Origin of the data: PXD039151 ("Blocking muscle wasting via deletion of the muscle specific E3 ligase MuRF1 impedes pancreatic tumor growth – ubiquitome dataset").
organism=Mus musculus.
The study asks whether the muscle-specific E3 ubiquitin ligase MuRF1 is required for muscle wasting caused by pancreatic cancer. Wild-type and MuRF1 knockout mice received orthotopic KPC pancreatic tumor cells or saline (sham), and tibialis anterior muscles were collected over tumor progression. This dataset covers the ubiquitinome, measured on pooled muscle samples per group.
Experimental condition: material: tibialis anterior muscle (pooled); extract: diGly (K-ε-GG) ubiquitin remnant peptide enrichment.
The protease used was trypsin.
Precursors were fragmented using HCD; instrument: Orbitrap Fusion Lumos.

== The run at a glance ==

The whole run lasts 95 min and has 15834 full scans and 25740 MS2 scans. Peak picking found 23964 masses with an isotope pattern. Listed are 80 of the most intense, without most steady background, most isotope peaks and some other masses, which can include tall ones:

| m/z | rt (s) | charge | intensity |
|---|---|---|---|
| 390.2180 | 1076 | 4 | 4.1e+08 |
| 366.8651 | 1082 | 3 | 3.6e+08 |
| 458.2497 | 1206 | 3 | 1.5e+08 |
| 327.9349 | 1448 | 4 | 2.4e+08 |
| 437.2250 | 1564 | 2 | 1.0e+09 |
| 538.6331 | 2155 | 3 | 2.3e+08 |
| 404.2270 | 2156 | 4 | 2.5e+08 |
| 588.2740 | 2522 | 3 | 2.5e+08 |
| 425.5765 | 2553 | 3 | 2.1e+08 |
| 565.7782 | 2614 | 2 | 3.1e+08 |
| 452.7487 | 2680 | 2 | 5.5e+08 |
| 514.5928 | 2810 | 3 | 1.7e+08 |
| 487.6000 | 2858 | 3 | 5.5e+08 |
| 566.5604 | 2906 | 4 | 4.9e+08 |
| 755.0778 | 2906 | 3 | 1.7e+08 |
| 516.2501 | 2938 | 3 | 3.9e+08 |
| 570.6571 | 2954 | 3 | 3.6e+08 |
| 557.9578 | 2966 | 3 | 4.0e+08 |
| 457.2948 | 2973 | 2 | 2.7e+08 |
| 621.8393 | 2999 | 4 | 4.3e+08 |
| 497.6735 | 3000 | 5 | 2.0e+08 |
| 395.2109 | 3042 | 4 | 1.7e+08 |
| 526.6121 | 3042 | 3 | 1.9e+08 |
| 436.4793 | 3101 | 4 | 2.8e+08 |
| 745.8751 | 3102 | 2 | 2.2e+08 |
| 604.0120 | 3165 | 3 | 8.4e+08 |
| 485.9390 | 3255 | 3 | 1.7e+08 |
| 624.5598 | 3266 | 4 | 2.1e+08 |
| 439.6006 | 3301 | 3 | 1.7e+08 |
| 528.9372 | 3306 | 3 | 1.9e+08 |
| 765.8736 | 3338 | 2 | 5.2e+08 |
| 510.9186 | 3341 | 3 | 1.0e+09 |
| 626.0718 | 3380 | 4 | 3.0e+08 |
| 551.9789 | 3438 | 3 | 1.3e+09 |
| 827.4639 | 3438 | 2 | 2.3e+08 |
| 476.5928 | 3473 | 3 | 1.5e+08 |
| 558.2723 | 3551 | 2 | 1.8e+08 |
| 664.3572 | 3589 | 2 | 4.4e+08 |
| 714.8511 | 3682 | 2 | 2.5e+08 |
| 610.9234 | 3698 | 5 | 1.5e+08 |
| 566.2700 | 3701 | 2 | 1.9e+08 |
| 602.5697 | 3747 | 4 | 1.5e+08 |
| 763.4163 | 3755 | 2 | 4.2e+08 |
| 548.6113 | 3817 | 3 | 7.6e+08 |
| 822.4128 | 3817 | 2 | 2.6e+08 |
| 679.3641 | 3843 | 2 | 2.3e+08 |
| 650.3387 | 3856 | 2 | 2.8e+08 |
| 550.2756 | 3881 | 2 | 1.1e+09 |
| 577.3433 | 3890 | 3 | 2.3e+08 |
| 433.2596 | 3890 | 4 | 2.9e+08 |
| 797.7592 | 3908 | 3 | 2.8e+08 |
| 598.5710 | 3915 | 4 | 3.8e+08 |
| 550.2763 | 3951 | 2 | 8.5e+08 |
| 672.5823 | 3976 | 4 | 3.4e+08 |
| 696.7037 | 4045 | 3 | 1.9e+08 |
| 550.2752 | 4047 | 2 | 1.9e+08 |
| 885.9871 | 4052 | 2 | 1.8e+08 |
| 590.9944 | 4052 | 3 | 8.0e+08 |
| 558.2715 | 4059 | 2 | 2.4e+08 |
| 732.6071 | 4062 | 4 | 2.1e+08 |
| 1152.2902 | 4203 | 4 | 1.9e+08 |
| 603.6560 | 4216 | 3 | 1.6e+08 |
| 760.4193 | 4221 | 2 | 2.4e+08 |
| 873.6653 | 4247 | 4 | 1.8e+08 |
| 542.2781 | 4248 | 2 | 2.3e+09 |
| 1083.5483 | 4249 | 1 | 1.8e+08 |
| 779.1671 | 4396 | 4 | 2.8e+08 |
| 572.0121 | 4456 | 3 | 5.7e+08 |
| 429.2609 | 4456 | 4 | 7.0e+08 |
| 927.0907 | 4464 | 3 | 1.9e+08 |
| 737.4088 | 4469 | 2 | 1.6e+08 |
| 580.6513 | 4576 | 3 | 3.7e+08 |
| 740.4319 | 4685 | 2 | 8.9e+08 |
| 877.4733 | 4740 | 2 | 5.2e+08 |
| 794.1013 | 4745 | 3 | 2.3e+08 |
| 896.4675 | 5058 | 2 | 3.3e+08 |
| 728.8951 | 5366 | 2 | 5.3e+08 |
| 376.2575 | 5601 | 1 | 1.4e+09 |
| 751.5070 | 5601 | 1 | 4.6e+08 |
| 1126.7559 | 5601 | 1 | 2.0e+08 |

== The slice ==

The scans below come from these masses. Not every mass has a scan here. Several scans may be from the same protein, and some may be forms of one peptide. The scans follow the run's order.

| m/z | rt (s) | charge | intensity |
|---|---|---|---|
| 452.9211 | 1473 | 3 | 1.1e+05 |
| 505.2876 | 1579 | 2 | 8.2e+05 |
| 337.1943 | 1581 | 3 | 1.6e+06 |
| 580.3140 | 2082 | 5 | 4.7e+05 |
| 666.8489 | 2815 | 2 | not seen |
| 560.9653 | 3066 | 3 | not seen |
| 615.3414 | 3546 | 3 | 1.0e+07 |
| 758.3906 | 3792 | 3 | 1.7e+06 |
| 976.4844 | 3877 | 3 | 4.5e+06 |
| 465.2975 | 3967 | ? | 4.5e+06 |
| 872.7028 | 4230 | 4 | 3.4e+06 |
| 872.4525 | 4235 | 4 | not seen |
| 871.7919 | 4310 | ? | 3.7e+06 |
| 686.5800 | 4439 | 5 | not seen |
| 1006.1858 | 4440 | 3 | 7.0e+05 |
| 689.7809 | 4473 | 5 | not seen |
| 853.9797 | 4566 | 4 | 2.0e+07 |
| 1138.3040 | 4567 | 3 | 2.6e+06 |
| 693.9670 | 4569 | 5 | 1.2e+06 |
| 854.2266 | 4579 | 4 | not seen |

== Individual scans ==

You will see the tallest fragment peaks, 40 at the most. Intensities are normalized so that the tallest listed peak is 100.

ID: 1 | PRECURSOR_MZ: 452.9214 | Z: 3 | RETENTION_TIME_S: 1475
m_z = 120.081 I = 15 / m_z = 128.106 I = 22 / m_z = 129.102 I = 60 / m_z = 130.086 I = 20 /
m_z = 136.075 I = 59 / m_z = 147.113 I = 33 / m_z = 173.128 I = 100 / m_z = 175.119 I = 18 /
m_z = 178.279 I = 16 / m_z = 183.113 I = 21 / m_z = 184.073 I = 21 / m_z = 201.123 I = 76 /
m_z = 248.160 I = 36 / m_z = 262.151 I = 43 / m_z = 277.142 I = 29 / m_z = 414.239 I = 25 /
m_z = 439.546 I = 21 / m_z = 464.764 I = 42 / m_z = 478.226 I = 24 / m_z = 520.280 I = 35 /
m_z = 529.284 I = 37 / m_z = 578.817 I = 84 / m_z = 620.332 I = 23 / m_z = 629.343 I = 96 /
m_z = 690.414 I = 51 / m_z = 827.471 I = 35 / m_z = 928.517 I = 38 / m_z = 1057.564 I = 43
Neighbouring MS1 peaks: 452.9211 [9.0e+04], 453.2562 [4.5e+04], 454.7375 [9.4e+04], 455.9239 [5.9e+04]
Top hit: VTVETHTK[+114.0429]VTK, high
From: Titin (Ttn, A2ASS6)
Fragment assignments:
- y1-H2O, 129.102
- y1-NH3, 130.086
- y1, 147.113
- a2, 173.128
- b2-H2O, 183.113
- b2, 201.123
- y2, 248.160
- y6++, 414.239
- y7++, 464.764
- y8-H2O++, 520.280
- y8++, 529.284
- y9++, 578.817
- y10-H2O++, 620.332
- y10++, 629.343
- y5, 690.414
- y6, 827.471
- y7, 928.517
- y8, 1057.564

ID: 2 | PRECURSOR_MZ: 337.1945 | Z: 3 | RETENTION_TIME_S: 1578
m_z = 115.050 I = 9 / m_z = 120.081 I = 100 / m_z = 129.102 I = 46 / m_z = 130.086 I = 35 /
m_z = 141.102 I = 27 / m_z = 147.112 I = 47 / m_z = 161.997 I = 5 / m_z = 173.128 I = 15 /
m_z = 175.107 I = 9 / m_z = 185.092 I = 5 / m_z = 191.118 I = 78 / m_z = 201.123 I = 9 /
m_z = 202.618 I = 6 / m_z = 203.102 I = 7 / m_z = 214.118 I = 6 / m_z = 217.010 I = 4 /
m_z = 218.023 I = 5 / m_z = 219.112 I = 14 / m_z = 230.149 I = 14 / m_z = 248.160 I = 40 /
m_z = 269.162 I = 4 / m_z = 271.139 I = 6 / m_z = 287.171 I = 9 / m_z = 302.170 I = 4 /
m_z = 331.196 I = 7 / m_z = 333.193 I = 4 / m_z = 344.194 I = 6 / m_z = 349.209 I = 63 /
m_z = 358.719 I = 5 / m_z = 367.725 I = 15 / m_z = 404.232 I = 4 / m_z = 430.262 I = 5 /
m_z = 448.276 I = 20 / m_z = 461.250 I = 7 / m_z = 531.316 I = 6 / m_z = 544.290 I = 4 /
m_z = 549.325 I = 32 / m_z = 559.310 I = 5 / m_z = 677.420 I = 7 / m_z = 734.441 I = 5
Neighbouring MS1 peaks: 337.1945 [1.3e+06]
Top hit: AFK[+114.0429]TVTTK, high
From: Titin (Ttn, A2ASS6)
Fragment assignments:
- Imm-F, 120.081
- y1-H2O, 129.102
- y1-NH3, 130.086
- y1, 147.112
- int. TV-CO, 173.128
- y3++, 175.107
- int. TT-H2O, 185.092
- a2, 191.118
- int. TV, 201.123
- int. TT, 203.102
- b2, 219.112
- y2-H2O, 230.149
- y2, 248.160
- int. TVT, 302.170
- y3-H2O, 331.196
- int. K[+114.0429]T, 344.194
- y3, 349.209
- y4-H2O, 430.262
- y4, 448.276
- b3, 461.250
- y5-H2O, 531.316
- b4-H2O, 544.290
- y5, 549.325

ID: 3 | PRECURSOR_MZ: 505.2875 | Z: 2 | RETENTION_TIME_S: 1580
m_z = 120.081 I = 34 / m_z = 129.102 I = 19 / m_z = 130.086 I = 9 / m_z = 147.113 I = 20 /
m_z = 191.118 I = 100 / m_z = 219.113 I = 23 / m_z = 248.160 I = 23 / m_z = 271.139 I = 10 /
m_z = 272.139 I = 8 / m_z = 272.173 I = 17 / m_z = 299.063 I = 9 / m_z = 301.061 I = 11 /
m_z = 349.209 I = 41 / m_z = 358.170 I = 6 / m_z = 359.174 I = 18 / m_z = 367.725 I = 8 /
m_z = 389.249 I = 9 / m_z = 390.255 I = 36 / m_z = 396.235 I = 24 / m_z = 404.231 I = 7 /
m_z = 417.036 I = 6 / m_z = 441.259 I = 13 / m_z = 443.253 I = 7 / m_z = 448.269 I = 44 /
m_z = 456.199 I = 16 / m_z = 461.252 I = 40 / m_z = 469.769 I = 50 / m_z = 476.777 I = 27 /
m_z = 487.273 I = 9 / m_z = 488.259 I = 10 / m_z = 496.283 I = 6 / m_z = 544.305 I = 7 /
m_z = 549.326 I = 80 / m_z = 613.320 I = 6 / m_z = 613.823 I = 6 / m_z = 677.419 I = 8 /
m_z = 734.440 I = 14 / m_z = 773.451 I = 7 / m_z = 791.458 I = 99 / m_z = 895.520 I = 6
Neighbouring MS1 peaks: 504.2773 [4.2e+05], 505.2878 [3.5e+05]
The same neutral mass as scan 2, at another charge and at about the same time. The peaks in common include that scan's b2, b3, y1, y2, y3, y4 and y5.
Top hit: AFK[+114.0429]TVTTK, high
From: Titin (Ttn, A2ASS6)
Fragment assignments:
- Imm-F, 120.081
- y1-H2O, 129.102
- y1-NH3, 130.086
- y1, 147.113
- a2, 191.118
- b2, 219.113
- y2, 248.160
- y3, 349.209
- y6++, 396.235
- y4, 448.269
- b3, 461.252
- y7++, 469.769
- precursor-H2O++, 496.283
- int. K[+114.0429]TVT, 544.305
- y5, 549.326
- y6-H2O, 773.451
- y6, 791.458

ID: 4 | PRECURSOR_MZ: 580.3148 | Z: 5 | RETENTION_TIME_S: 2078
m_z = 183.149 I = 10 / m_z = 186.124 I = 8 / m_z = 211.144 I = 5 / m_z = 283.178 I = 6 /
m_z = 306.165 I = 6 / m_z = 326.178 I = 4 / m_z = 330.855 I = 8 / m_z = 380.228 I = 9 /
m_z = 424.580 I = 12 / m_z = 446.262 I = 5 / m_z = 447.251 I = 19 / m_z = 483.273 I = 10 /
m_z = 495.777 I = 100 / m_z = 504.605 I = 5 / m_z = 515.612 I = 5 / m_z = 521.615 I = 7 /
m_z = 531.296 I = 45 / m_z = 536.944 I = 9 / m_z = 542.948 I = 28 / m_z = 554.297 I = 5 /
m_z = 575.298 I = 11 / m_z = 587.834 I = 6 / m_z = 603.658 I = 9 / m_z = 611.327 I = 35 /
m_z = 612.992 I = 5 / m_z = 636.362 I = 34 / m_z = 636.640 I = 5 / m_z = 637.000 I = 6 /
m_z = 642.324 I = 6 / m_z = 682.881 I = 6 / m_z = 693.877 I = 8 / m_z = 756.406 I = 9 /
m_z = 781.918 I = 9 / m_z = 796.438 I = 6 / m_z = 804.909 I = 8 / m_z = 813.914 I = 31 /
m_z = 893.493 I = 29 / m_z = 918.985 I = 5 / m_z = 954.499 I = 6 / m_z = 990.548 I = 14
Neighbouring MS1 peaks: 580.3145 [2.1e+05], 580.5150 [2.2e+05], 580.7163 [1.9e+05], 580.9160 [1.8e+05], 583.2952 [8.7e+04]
Top hit: GTGKPSRPSKPTVAM[+15.9949]DPIAPPGKPQNPR, fairly high
From: Titin (Ttn, A2ASS6)
Fragment assignments:
- int. PI-CO, 183.149
- int. GK, 186.124
- int. PI, 211.144
- int. GKP, 283.178
- y5++, 306.165
- b4-H2O, 326.178
- y9+++, 330.855
- int. PPGK, 380.228
- y12+++, 424.580
- y8++, 447.251
- y9++, 495.777
- b15+++, 504.605
- y10++, 531.296
- b16+++, 542.948
- b17+++, 575.298
- y11++, 587.834
- y5, 611.327
- b18+++, 612.992
- y12++, 636.362
- b14++, 682.881
- y13++, 693.877
- b15++, 756.406
- y7, 796.438
- b16-H2O++, 804.909
- b16++, 813.914
- y8, 893.493
- b18++, 918.985
- b19++, 954.499
- y9, 990.548

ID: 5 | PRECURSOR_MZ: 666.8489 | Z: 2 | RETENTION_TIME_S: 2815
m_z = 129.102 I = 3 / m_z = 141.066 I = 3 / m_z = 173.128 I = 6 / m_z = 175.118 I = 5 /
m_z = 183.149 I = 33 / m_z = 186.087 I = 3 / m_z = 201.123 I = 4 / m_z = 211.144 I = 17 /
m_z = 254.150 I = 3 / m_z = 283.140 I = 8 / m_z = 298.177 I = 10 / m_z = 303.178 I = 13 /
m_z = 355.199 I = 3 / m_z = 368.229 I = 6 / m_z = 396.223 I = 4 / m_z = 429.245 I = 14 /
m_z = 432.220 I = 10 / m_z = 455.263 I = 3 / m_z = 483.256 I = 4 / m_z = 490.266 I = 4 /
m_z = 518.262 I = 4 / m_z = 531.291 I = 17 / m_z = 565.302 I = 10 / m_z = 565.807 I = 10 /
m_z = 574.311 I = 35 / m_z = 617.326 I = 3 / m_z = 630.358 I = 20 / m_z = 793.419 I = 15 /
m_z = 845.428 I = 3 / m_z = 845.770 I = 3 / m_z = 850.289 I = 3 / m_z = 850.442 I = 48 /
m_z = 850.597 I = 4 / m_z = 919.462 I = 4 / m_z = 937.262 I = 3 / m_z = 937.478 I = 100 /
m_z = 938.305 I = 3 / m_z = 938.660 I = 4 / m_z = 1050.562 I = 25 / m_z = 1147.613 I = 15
Top hit: GGAPLSGYVVEQR, high
From: Titin (Ttn, A2ASS6)
Fragment assignments:
- int. LS-CO, 173.128
- y1, 175.118
- int. PL-CO, 183.149
- b3, 186.087
- int. LS, 201.123
- int. PL, 211.144
- b4, 283.140
- int. PLS, 298.177
- y2, 303.178
- int. PLSG, 355.199
- a5, 368.229
- b5, 396.223
- y3, 432.220
- a6, 455.263
- b6, 483.256
- int. PLSGY, 518.262
- y4, 531.291
- y10-H2O++, 565.302
- y10-H2O++ 13C, 565.807
- y10++, 574.311
- int. PLSGYV, 617.326
- y5, 630.358
- y6, 793.419
- y7, 850.442
- y8-H2O, 919.462
- y8, 937.478
- y9, 1050.562
- y10, 1147.613

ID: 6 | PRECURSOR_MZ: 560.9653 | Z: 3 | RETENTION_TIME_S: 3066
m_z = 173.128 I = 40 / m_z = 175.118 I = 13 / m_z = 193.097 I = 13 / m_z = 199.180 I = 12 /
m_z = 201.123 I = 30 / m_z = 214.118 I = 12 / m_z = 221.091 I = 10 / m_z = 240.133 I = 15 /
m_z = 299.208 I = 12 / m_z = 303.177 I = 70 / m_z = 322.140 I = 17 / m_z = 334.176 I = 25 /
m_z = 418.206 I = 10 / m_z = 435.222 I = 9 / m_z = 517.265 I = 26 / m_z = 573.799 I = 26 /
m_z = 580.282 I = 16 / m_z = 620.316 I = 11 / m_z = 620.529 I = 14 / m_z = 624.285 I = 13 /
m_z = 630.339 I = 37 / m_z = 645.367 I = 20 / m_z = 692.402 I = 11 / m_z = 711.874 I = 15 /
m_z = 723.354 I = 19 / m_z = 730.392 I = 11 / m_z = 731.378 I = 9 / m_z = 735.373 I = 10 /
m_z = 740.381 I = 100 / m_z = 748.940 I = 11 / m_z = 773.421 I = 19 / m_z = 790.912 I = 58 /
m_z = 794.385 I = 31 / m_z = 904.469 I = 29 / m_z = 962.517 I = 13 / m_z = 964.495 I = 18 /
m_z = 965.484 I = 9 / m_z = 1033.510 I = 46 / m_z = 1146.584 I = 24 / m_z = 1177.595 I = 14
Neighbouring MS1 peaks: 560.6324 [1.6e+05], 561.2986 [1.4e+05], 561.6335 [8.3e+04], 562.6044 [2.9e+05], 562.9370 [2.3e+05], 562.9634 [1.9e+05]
Top hit: VTGYLIEMQKVDQR picked at isotope +1, high
From: Titin (Ttn, A2ASS6)
Fragment assignments:
- a2, 173.128
- y1, 175.118
- int. GY-CO, 193.097
- b2, 201.123
- int. GY, 221.091
- b3-H2O, 240.133
- y2, 303.177
- int. TGY, 322.140
- int. GYL, 334.176
- y3, 418.206
- int. TGYL, 435.222
- y4, 517.265
- y9++, 573.799
- y10++, 630.339
- y5, 645.367
- y11++, 711.874
- y12-H2O++, 731.378
- y12++, 740.381
- y6, 773.421
- y13++, 790.912
- y7, 904.469
- y8, 1033.510
- y9, 1146.584

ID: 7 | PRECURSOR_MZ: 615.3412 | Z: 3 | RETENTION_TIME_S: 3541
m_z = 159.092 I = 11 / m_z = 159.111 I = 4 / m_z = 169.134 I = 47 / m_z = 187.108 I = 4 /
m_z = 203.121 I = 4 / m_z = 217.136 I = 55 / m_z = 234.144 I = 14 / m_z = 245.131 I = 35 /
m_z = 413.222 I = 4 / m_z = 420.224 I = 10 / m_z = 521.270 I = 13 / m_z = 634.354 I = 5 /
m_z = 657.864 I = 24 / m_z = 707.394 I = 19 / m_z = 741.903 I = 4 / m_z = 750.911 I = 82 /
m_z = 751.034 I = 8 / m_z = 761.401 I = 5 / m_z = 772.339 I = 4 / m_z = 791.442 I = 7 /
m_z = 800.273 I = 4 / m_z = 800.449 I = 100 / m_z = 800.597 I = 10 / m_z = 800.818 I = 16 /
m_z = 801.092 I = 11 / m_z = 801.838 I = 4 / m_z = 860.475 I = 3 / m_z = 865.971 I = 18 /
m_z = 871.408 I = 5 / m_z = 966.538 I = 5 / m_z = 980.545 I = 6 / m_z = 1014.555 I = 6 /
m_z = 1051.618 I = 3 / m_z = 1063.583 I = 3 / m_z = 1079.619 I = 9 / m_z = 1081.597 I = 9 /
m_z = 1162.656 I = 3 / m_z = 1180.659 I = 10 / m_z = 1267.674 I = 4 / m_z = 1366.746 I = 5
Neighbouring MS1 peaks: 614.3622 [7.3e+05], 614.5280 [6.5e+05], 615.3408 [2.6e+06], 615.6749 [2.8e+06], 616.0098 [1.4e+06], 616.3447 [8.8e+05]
Top hit: LMVSVSGRPSPVITWSK, high
From: Titin (Ttn, A2ASS6)
Fragment assignments:
- Imm-W, 159.092
- int. VS-CO, 159.111
- int. VS, 187.108
- a2, 217.136
- y2, 234.144
- b2, 245.131
- b4-H2O, 413.222
- y3, 420.224
- y4, 521.270
- y5, 634.354
- y12++, 657.864
- y13++, 707.394
- y14-H2O++, 741.903
- y14++, 750.911
- y15-H2O++, 791.442
- y15++, 800.449
- y16++, 865.971

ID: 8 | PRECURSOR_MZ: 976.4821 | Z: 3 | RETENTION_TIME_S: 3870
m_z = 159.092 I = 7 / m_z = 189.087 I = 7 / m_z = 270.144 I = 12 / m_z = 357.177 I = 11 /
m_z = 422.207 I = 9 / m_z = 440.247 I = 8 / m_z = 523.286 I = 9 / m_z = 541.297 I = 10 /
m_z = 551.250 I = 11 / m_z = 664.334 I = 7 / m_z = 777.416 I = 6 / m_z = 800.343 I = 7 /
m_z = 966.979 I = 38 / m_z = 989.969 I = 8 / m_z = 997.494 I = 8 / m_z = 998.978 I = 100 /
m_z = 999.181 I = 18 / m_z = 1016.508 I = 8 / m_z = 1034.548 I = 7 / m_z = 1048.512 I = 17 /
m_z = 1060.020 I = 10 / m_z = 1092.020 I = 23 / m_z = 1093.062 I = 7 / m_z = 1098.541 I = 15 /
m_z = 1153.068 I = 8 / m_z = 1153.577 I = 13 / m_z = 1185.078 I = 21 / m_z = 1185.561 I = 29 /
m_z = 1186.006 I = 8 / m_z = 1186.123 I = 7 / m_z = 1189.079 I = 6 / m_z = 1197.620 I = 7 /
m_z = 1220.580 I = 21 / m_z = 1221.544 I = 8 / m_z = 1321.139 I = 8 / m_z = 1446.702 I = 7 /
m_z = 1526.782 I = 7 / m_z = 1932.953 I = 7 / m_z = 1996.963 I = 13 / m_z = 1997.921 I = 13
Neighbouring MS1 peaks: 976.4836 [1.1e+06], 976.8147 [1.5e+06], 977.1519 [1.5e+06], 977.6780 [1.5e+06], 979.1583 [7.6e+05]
Top hit: TSVSLAWSVPEDEGGSKVTGYLIEM[+15.9949]QK, high
From: Titin (Ttn, A2ASS6)
Fragment assignments:
- Imm-W, 159.092
- b2, 189.087
- b3-H2O, 270.144
- b4-H2O, 357.177
- y3, 422.207
- b6-H2O, 541.297
- y4, 551.250
- y5, 664.334
- y6, 777.416
- y18-CH4SO++, 966.979
- y18-H2O++, 989.969
- y8, 997.494
- y18++, 998.978
- y19-CH4SO++, 1016.508
- y9-CH4SO, 1034.548
- y19++, 1048.512
- y20++, 1092.020
- y9, 1098.541
- y21-CH4SO++, 1153.068
- y21-CH4SO++ 13C, 1153.577
- y21++, 1185.078
- b23++, 1189.079
- y10, 1197.620
- y22++, 1220.580
- y14, 1526.782
- y18-CH4SO, 1932.953
- y18, 1996.963

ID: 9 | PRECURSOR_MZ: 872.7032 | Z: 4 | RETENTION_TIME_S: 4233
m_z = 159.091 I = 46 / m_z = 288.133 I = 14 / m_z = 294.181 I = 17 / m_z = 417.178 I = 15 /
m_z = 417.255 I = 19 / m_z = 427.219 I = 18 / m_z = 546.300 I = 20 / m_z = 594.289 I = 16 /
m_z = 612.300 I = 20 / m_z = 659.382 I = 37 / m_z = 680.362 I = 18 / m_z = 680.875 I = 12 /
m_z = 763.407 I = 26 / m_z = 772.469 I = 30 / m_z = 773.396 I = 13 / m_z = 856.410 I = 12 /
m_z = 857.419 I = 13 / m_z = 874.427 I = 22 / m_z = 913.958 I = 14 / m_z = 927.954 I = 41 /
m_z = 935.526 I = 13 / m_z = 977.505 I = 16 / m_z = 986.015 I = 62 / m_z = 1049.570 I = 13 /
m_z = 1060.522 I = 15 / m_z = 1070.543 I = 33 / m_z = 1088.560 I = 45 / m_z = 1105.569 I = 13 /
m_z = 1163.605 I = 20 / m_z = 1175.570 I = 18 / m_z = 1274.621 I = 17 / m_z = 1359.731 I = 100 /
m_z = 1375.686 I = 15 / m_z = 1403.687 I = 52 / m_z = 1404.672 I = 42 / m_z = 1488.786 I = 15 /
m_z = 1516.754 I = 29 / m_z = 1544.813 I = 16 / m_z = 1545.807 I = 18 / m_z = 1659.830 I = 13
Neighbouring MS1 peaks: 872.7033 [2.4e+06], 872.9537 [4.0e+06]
Top hit: EVSRDSVTITWEIPTIDGGAPVNNYIIEK[+114.0429]R picked at isotope +1, high
From: Titin (Ttn, A2ASS6)
Fragment assignments:
- Imm-W, 159.091
- int. TW, 288.133
- int. TWE, 417.178
- y2, 417.255
- int. PTID, 427.219
- y3, 546.300
- y4, 659.382
- y10++, 680.362
- y5, 772.469
- b8-H2O, 856.410
- b8-H2O 13C, 857.419
- b8, 874.427
- y6, 935.526
- y17-NH3++, 977.505
- y17++, 986.015
- y7, 1049.570
- b10-H2O, 1070.543
- b10, 1088.560
- y8, 1163.605
- b11, 1274.621
- y10, 1359.731
- a12, 1375.686
- b12, 1403.687
- b13, 1516.754
- y13, 1544.813
- y13 13C, 1545.807
- y14, 1659.830

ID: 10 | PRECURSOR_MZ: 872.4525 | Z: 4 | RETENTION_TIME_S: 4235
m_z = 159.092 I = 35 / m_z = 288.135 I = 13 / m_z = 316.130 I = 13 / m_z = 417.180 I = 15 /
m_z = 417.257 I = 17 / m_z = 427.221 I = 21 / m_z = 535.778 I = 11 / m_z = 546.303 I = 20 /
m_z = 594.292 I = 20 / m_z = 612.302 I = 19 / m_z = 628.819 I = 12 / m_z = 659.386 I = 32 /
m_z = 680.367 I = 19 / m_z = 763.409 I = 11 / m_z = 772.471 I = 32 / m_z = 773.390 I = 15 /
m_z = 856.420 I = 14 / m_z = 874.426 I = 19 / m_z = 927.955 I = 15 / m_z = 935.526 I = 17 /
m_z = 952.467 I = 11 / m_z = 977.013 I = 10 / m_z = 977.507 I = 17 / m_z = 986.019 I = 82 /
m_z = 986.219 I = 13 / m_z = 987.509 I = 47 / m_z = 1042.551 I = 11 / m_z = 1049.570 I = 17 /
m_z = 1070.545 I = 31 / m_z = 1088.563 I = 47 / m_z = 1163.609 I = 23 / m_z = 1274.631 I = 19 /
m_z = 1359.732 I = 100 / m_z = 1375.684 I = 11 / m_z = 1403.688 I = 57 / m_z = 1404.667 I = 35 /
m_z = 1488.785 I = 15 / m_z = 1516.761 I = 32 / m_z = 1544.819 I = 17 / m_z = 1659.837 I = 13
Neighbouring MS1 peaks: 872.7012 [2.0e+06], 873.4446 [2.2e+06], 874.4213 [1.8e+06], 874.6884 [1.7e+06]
Top hit: EVSRDSVTITWEIPTIDGGAPVNNYIIEK[+114.0429]R, high
From: Titin (Ttn, A2ASS6)
Fragment assignments:
- Imm-W, 159.092
- int. TW, 288.135
- int. WE, 316.130
- y2, 417.257
- int. PTID, 427.221
- b10-H2O++, 535.778
- y3, 546.303
- b11-H2O++, 628.819
- y4, 659.386
- y10++, 680.367
- y5, 772.471
- b7, 773.390
- b8-H2O, 856.420
- b8, 874.426
- y6, 935.526
- y17-H2O++, 977.013
- y17-NH3++, 977.507
- y17++, 986.019
- b9, 987.509
- y18++, 1042.551
- y7, 1049.570
- b10-H2O, 1070.545
- b10, 1088.563
- y8, 1163.609
- b11, 1274.631
- y10, 1359.732
- a12, 1375.684
- b12, 1403.688
- b13, 1516.761
- y13, 1544.819
- y14, 1659.837

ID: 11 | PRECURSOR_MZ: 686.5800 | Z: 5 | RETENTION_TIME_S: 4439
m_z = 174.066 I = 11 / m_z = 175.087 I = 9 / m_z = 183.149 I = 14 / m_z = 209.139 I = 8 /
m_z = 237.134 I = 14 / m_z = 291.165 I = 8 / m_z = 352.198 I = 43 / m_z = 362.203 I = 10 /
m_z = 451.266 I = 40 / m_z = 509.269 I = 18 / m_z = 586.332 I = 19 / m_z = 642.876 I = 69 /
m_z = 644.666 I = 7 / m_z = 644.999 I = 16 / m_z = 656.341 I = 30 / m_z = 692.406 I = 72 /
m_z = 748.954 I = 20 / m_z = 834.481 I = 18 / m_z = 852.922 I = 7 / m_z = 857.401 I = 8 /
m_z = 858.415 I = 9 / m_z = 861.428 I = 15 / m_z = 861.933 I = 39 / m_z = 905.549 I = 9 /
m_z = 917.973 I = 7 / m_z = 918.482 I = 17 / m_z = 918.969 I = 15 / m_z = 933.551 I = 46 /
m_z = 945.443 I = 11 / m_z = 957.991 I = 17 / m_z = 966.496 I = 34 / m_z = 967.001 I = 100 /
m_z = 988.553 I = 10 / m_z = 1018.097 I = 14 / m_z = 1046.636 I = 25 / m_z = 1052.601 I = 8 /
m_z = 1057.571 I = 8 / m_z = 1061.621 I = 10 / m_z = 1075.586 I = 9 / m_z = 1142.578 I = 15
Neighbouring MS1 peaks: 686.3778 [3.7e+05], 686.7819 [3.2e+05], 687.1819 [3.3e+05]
Top hit: TIHVPAGRPIELVIPITGRPPPTASW[+15.9949]FFAGSK, low
From: Titin (Ttn, A2ASS6), if the peptide is right
Fragment assignments:
- int. HV-CO, 209.139
- int. HV, 237.134
- y3, 291.165
- b3, 352.198
- y4, 362.203
- b4, 451.266
- y5, 509.269
- b11++, 586.332
- b12++, 642.876
- y18+++, 644.999
- y6, 656.341
- b13++, 692.406
- b14++, 748.954
- y16-H2O++, 852.922
- y7, 858.415
- y16++, 861.933
- y17++, 918.482
- y8, 945.443
- y18-H2O++, 957.991
- y18++, 967.001

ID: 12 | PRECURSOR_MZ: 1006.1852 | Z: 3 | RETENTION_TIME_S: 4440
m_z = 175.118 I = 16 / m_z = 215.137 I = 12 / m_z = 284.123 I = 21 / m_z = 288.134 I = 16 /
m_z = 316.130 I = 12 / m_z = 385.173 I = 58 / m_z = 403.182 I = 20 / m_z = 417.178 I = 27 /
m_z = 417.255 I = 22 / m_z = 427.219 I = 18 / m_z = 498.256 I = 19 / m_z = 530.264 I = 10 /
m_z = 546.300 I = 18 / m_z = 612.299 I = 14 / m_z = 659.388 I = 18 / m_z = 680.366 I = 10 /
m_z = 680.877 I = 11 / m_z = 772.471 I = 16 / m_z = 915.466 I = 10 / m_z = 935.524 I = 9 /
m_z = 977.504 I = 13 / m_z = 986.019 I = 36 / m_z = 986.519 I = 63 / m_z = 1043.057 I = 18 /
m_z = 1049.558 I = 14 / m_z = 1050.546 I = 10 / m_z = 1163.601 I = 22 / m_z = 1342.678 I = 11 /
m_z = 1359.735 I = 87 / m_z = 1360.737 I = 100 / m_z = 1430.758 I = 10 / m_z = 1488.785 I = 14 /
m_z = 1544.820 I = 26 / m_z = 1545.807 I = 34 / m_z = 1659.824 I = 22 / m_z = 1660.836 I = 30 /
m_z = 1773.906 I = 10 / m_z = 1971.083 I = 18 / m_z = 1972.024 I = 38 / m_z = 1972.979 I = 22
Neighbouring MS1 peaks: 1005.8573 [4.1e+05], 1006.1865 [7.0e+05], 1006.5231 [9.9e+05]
Top hit: DSVTITWEIPTIDGGAPVNNYIIEK[+114.0429]R picked at isotope +1, high
From: Titin (Ttn, A2ASS6)
Fragment assignments:
- y1, 175.118
- int. TI, 215.137
- b3-H2O, 284.123
- int. TW, 288.134
- int. WE, 316.130
- b4-H2O, 385.173
- b4, 403.182
- int. TWE, 417.178
- y2, 417.255
- int. PTID, 427.219
- b5-H2O, 498.256
- y3, 546.300
- y4, 659.388
- y10++, 680.366
- y5, 772.471
- y6, 935.524
- y17-NH3++, 977.504
- y17++, 986.019
- y17++ 13C, 986.519
- y7, 1049.558
- y8, 1163.601
- y10, 1359.735
- y10 13C, 1360.737
- y11, 1430.758
- y13, 1544.820
- y14, 1659.824
- y14 13C, 1660.836

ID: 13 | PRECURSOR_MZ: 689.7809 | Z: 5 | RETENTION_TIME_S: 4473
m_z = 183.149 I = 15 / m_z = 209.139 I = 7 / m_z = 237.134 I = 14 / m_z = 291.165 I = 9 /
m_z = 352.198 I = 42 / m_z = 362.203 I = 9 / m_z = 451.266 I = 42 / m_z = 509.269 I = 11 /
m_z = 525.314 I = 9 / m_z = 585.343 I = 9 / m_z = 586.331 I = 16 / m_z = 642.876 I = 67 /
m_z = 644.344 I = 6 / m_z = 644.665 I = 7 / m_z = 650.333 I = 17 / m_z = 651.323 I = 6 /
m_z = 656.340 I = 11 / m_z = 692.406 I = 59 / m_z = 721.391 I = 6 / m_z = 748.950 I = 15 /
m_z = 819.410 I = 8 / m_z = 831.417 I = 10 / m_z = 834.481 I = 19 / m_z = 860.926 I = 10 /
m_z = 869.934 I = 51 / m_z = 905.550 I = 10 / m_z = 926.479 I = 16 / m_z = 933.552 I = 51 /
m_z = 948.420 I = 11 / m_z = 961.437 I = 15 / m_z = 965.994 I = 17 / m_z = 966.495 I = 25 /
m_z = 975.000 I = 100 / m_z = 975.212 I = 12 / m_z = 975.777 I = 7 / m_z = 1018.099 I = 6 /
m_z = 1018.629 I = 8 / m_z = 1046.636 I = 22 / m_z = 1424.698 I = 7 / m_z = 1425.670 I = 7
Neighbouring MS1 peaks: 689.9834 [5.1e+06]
Top hit: TIHVPAGRPIELVIPITGRPPPTASW[+31.9898]FFAGSK, low
From: Titin (Ttn, A2ASS6), if the peptide is right
Fragment assignments:
- int. HV-CO, 209.139
- int. HV, 237.134
- y3, 291.165
- b3, 352.198
- y4, 362.203
- b4, 451.266
- y5, 509.269
- int. PITGR, 525.314
- b11++, 586.331
- b12++, 642.876
- y18+++, 650.333
- y6, 656.340
- b13++, 692.406
- b14++, 748.950
- y15++, 819.410
- y16-H2O++, 860.926
- y16++, 869.934
- y17++, 926.479
- y8, 961.437
- y18-H2O++, 965.994
- y18-NH3++, 966.495
- y18++, 975.000
- y13, 1424.698

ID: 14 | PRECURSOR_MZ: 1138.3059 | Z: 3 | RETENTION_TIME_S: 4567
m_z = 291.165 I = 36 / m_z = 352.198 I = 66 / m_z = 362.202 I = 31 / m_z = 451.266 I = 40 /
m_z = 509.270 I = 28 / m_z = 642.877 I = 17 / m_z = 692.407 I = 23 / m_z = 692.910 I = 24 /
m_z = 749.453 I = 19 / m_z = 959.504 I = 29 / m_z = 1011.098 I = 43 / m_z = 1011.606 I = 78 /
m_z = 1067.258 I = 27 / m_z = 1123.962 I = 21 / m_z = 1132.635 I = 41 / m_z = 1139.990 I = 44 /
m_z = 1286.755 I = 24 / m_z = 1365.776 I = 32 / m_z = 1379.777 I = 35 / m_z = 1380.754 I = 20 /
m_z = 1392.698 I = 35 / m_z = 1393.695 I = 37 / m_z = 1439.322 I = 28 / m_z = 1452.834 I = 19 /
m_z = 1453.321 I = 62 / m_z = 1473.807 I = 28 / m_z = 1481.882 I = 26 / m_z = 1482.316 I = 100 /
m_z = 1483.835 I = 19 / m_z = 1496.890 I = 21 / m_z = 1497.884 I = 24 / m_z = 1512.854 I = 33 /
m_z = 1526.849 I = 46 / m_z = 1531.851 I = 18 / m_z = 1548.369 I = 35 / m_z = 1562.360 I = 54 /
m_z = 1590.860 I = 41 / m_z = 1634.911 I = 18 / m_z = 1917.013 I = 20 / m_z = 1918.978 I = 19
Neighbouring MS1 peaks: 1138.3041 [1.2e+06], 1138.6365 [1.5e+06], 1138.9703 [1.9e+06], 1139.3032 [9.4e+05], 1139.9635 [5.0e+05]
Top hit: TIHVPAGRPIELVIPITGRPPPTASWFFAGSK, fairly high
From: Titin (Ttn, A2ASS6)
Fragment assignments:
- y3, 291.165
- b3, 352.198
- y4, 362.202
- b4, 451.266
- y5, 509.270
- b12++, 642.877
- b13++, 692.407
- b13++ 13C, 692.910
- b19++, 1011.098
- b19++ 13C, 1011.606
- precursor-NH3+++, 1132.635
- y13, 1392.698
- y13 13C, 1393.695
- b27++, 1452.834
- b14, 1496.890
- b14 13C, 1497.884
- y30-H2O++, 1590.860
- y18, 1917.013

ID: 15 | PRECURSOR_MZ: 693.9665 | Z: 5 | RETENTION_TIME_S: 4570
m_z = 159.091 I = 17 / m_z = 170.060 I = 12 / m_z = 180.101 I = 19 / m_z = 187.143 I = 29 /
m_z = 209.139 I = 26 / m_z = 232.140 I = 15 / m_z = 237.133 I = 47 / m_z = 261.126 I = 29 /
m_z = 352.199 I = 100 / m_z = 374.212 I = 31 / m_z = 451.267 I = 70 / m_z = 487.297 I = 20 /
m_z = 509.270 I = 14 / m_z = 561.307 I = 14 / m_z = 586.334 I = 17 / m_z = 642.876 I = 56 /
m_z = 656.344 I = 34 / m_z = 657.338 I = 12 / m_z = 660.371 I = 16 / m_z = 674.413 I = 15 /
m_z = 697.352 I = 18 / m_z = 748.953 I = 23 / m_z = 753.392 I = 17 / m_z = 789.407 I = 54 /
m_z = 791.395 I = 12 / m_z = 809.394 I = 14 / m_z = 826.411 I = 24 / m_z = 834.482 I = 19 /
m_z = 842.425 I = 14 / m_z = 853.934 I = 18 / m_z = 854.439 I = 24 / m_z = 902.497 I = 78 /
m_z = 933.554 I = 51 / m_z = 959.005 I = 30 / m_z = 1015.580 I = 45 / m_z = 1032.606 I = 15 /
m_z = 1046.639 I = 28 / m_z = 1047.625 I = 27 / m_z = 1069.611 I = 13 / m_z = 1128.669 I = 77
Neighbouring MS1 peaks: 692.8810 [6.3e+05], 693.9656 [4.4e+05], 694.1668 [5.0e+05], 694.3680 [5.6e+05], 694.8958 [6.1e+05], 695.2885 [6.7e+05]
Top hit: no confident match

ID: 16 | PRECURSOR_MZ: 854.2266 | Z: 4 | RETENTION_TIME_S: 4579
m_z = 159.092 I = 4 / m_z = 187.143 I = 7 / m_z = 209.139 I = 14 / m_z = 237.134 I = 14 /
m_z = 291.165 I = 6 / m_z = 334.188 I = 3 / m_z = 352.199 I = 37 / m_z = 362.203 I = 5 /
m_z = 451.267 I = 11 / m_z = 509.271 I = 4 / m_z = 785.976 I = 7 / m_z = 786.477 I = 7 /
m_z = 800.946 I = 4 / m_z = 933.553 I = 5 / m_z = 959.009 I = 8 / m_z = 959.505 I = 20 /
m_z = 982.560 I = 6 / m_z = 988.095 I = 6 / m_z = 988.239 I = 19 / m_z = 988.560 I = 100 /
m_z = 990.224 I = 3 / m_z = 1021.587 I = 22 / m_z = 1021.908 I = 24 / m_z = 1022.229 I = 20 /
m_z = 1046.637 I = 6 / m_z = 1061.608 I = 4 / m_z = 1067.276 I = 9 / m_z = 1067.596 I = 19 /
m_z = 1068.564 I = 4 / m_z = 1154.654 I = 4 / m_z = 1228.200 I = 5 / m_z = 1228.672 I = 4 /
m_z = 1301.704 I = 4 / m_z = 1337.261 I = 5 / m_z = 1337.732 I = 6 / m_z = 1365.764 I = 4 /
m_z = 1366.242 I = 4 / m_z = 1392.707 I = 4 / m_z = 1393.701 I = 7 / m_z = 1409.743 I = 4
Top hit: TIHVPAGRPIELVIPITGRPPPTASWFFAGSK picked at isotope +1, very low
From: Titin (Ttn, A2ASS6), if the peptide is right
Fragment assignments:
- Imm-W, 159.092
- a2, 187.143
- y3, 291.165
- b3-H2O, 334.188
- b3, 352.199
- y4, 362.203
- b4, 451.267
- y5, 509.271
- y18++, 959.009
- y18++ 13C, 959.505
- b11-NH3, 1154.654
- y13, 1392.707
- y13 13C, 1393.701

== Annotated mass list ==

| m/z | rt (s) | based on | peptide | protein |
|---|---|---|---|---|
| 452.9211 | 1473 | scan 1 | VTVETHTK[+114.0429]VTK | Ttn |
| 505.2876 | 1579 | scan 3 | AFK[+114.0429]TVTTK | Ttn |
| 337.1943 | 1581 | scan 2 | AFK[+114.0429]TVTTK | Ttn |
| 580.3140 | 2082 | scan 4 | GTGKPSRPSKPTVAM[+15.9949]DPIAPPGKPQNPR | Ttn |
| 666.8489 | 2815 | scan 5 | GGAPLSGYVVEQR | Ttn |
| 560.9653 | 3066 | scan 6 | VTGYLIEMQKVDQR picked at isotope +1 | Ttn |
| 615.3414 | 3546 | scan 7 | LMVSVSGRPSPVITWSK | Ttn |
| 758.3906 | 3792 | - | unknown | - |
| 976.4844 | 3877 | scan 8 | TSVSLAWSVPEDEGGSKVTGYLIEM[+15.9949]QK | Ttn |
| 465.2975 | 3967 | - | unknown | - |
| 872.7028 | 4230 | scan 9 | EVSRDSVTITWEIPTIDGGAPVNNYIIEK[+114.0429]R picked at isotope +1 | Ttn |
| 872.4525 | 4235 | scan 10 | EVSRDSVTITWEIPTIDGGAPVNNYIIEK[+114.0429]R | Ttn |
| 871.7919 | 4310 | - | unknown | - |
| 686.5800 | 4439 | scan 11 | TIHVPAGRPIELVIPITGRPPPTASW[+15.9949]FFAGSK (only a guess) | Ttn, if the peptide is right |
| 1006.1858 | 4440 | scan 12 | DSVTITWEIPTIDGGAPVNNYIIEK[+114.0429]R picked at isotope +1 | Ttn |
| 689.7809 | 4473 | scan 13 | TIHVPAGRPIELVIPITGRPPPTASW[+31.9898]FFAGSK (only a guess) | Ttn, if the peptide is right |
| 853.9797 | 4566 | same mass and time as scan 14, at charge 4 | TIHVPAGRPIELVIPITGRPPPTASWFFAGSK | Ttn |
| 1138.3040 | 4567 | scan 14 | TIHVPAGRPIELVIPITGRPPPTASWFFAGSK | Ttn |
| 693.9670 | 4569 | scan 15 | unknown | - |
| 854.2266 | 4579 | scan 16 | TIHVPAGRPIELVIPITGRPPPTASWFFAGSK picked at isotope +1 (only a guess) | Ttn, if the peptide is right |

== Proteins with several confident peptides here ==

- Scans 1, 2, 3, 4, 5, 6, 7, 8, 9, 10, 12 and 14: 10 peptides of Titin (Ttn, A2ASS6). These scans cover residues 31255-31271, 31337-31366, 31372-31379, 31536-31567, 31574-31584, 31649-31661, 31802-31829 and 31836-31866 of its 35213 residues. Scans 11, 13 and 16 may belong here too.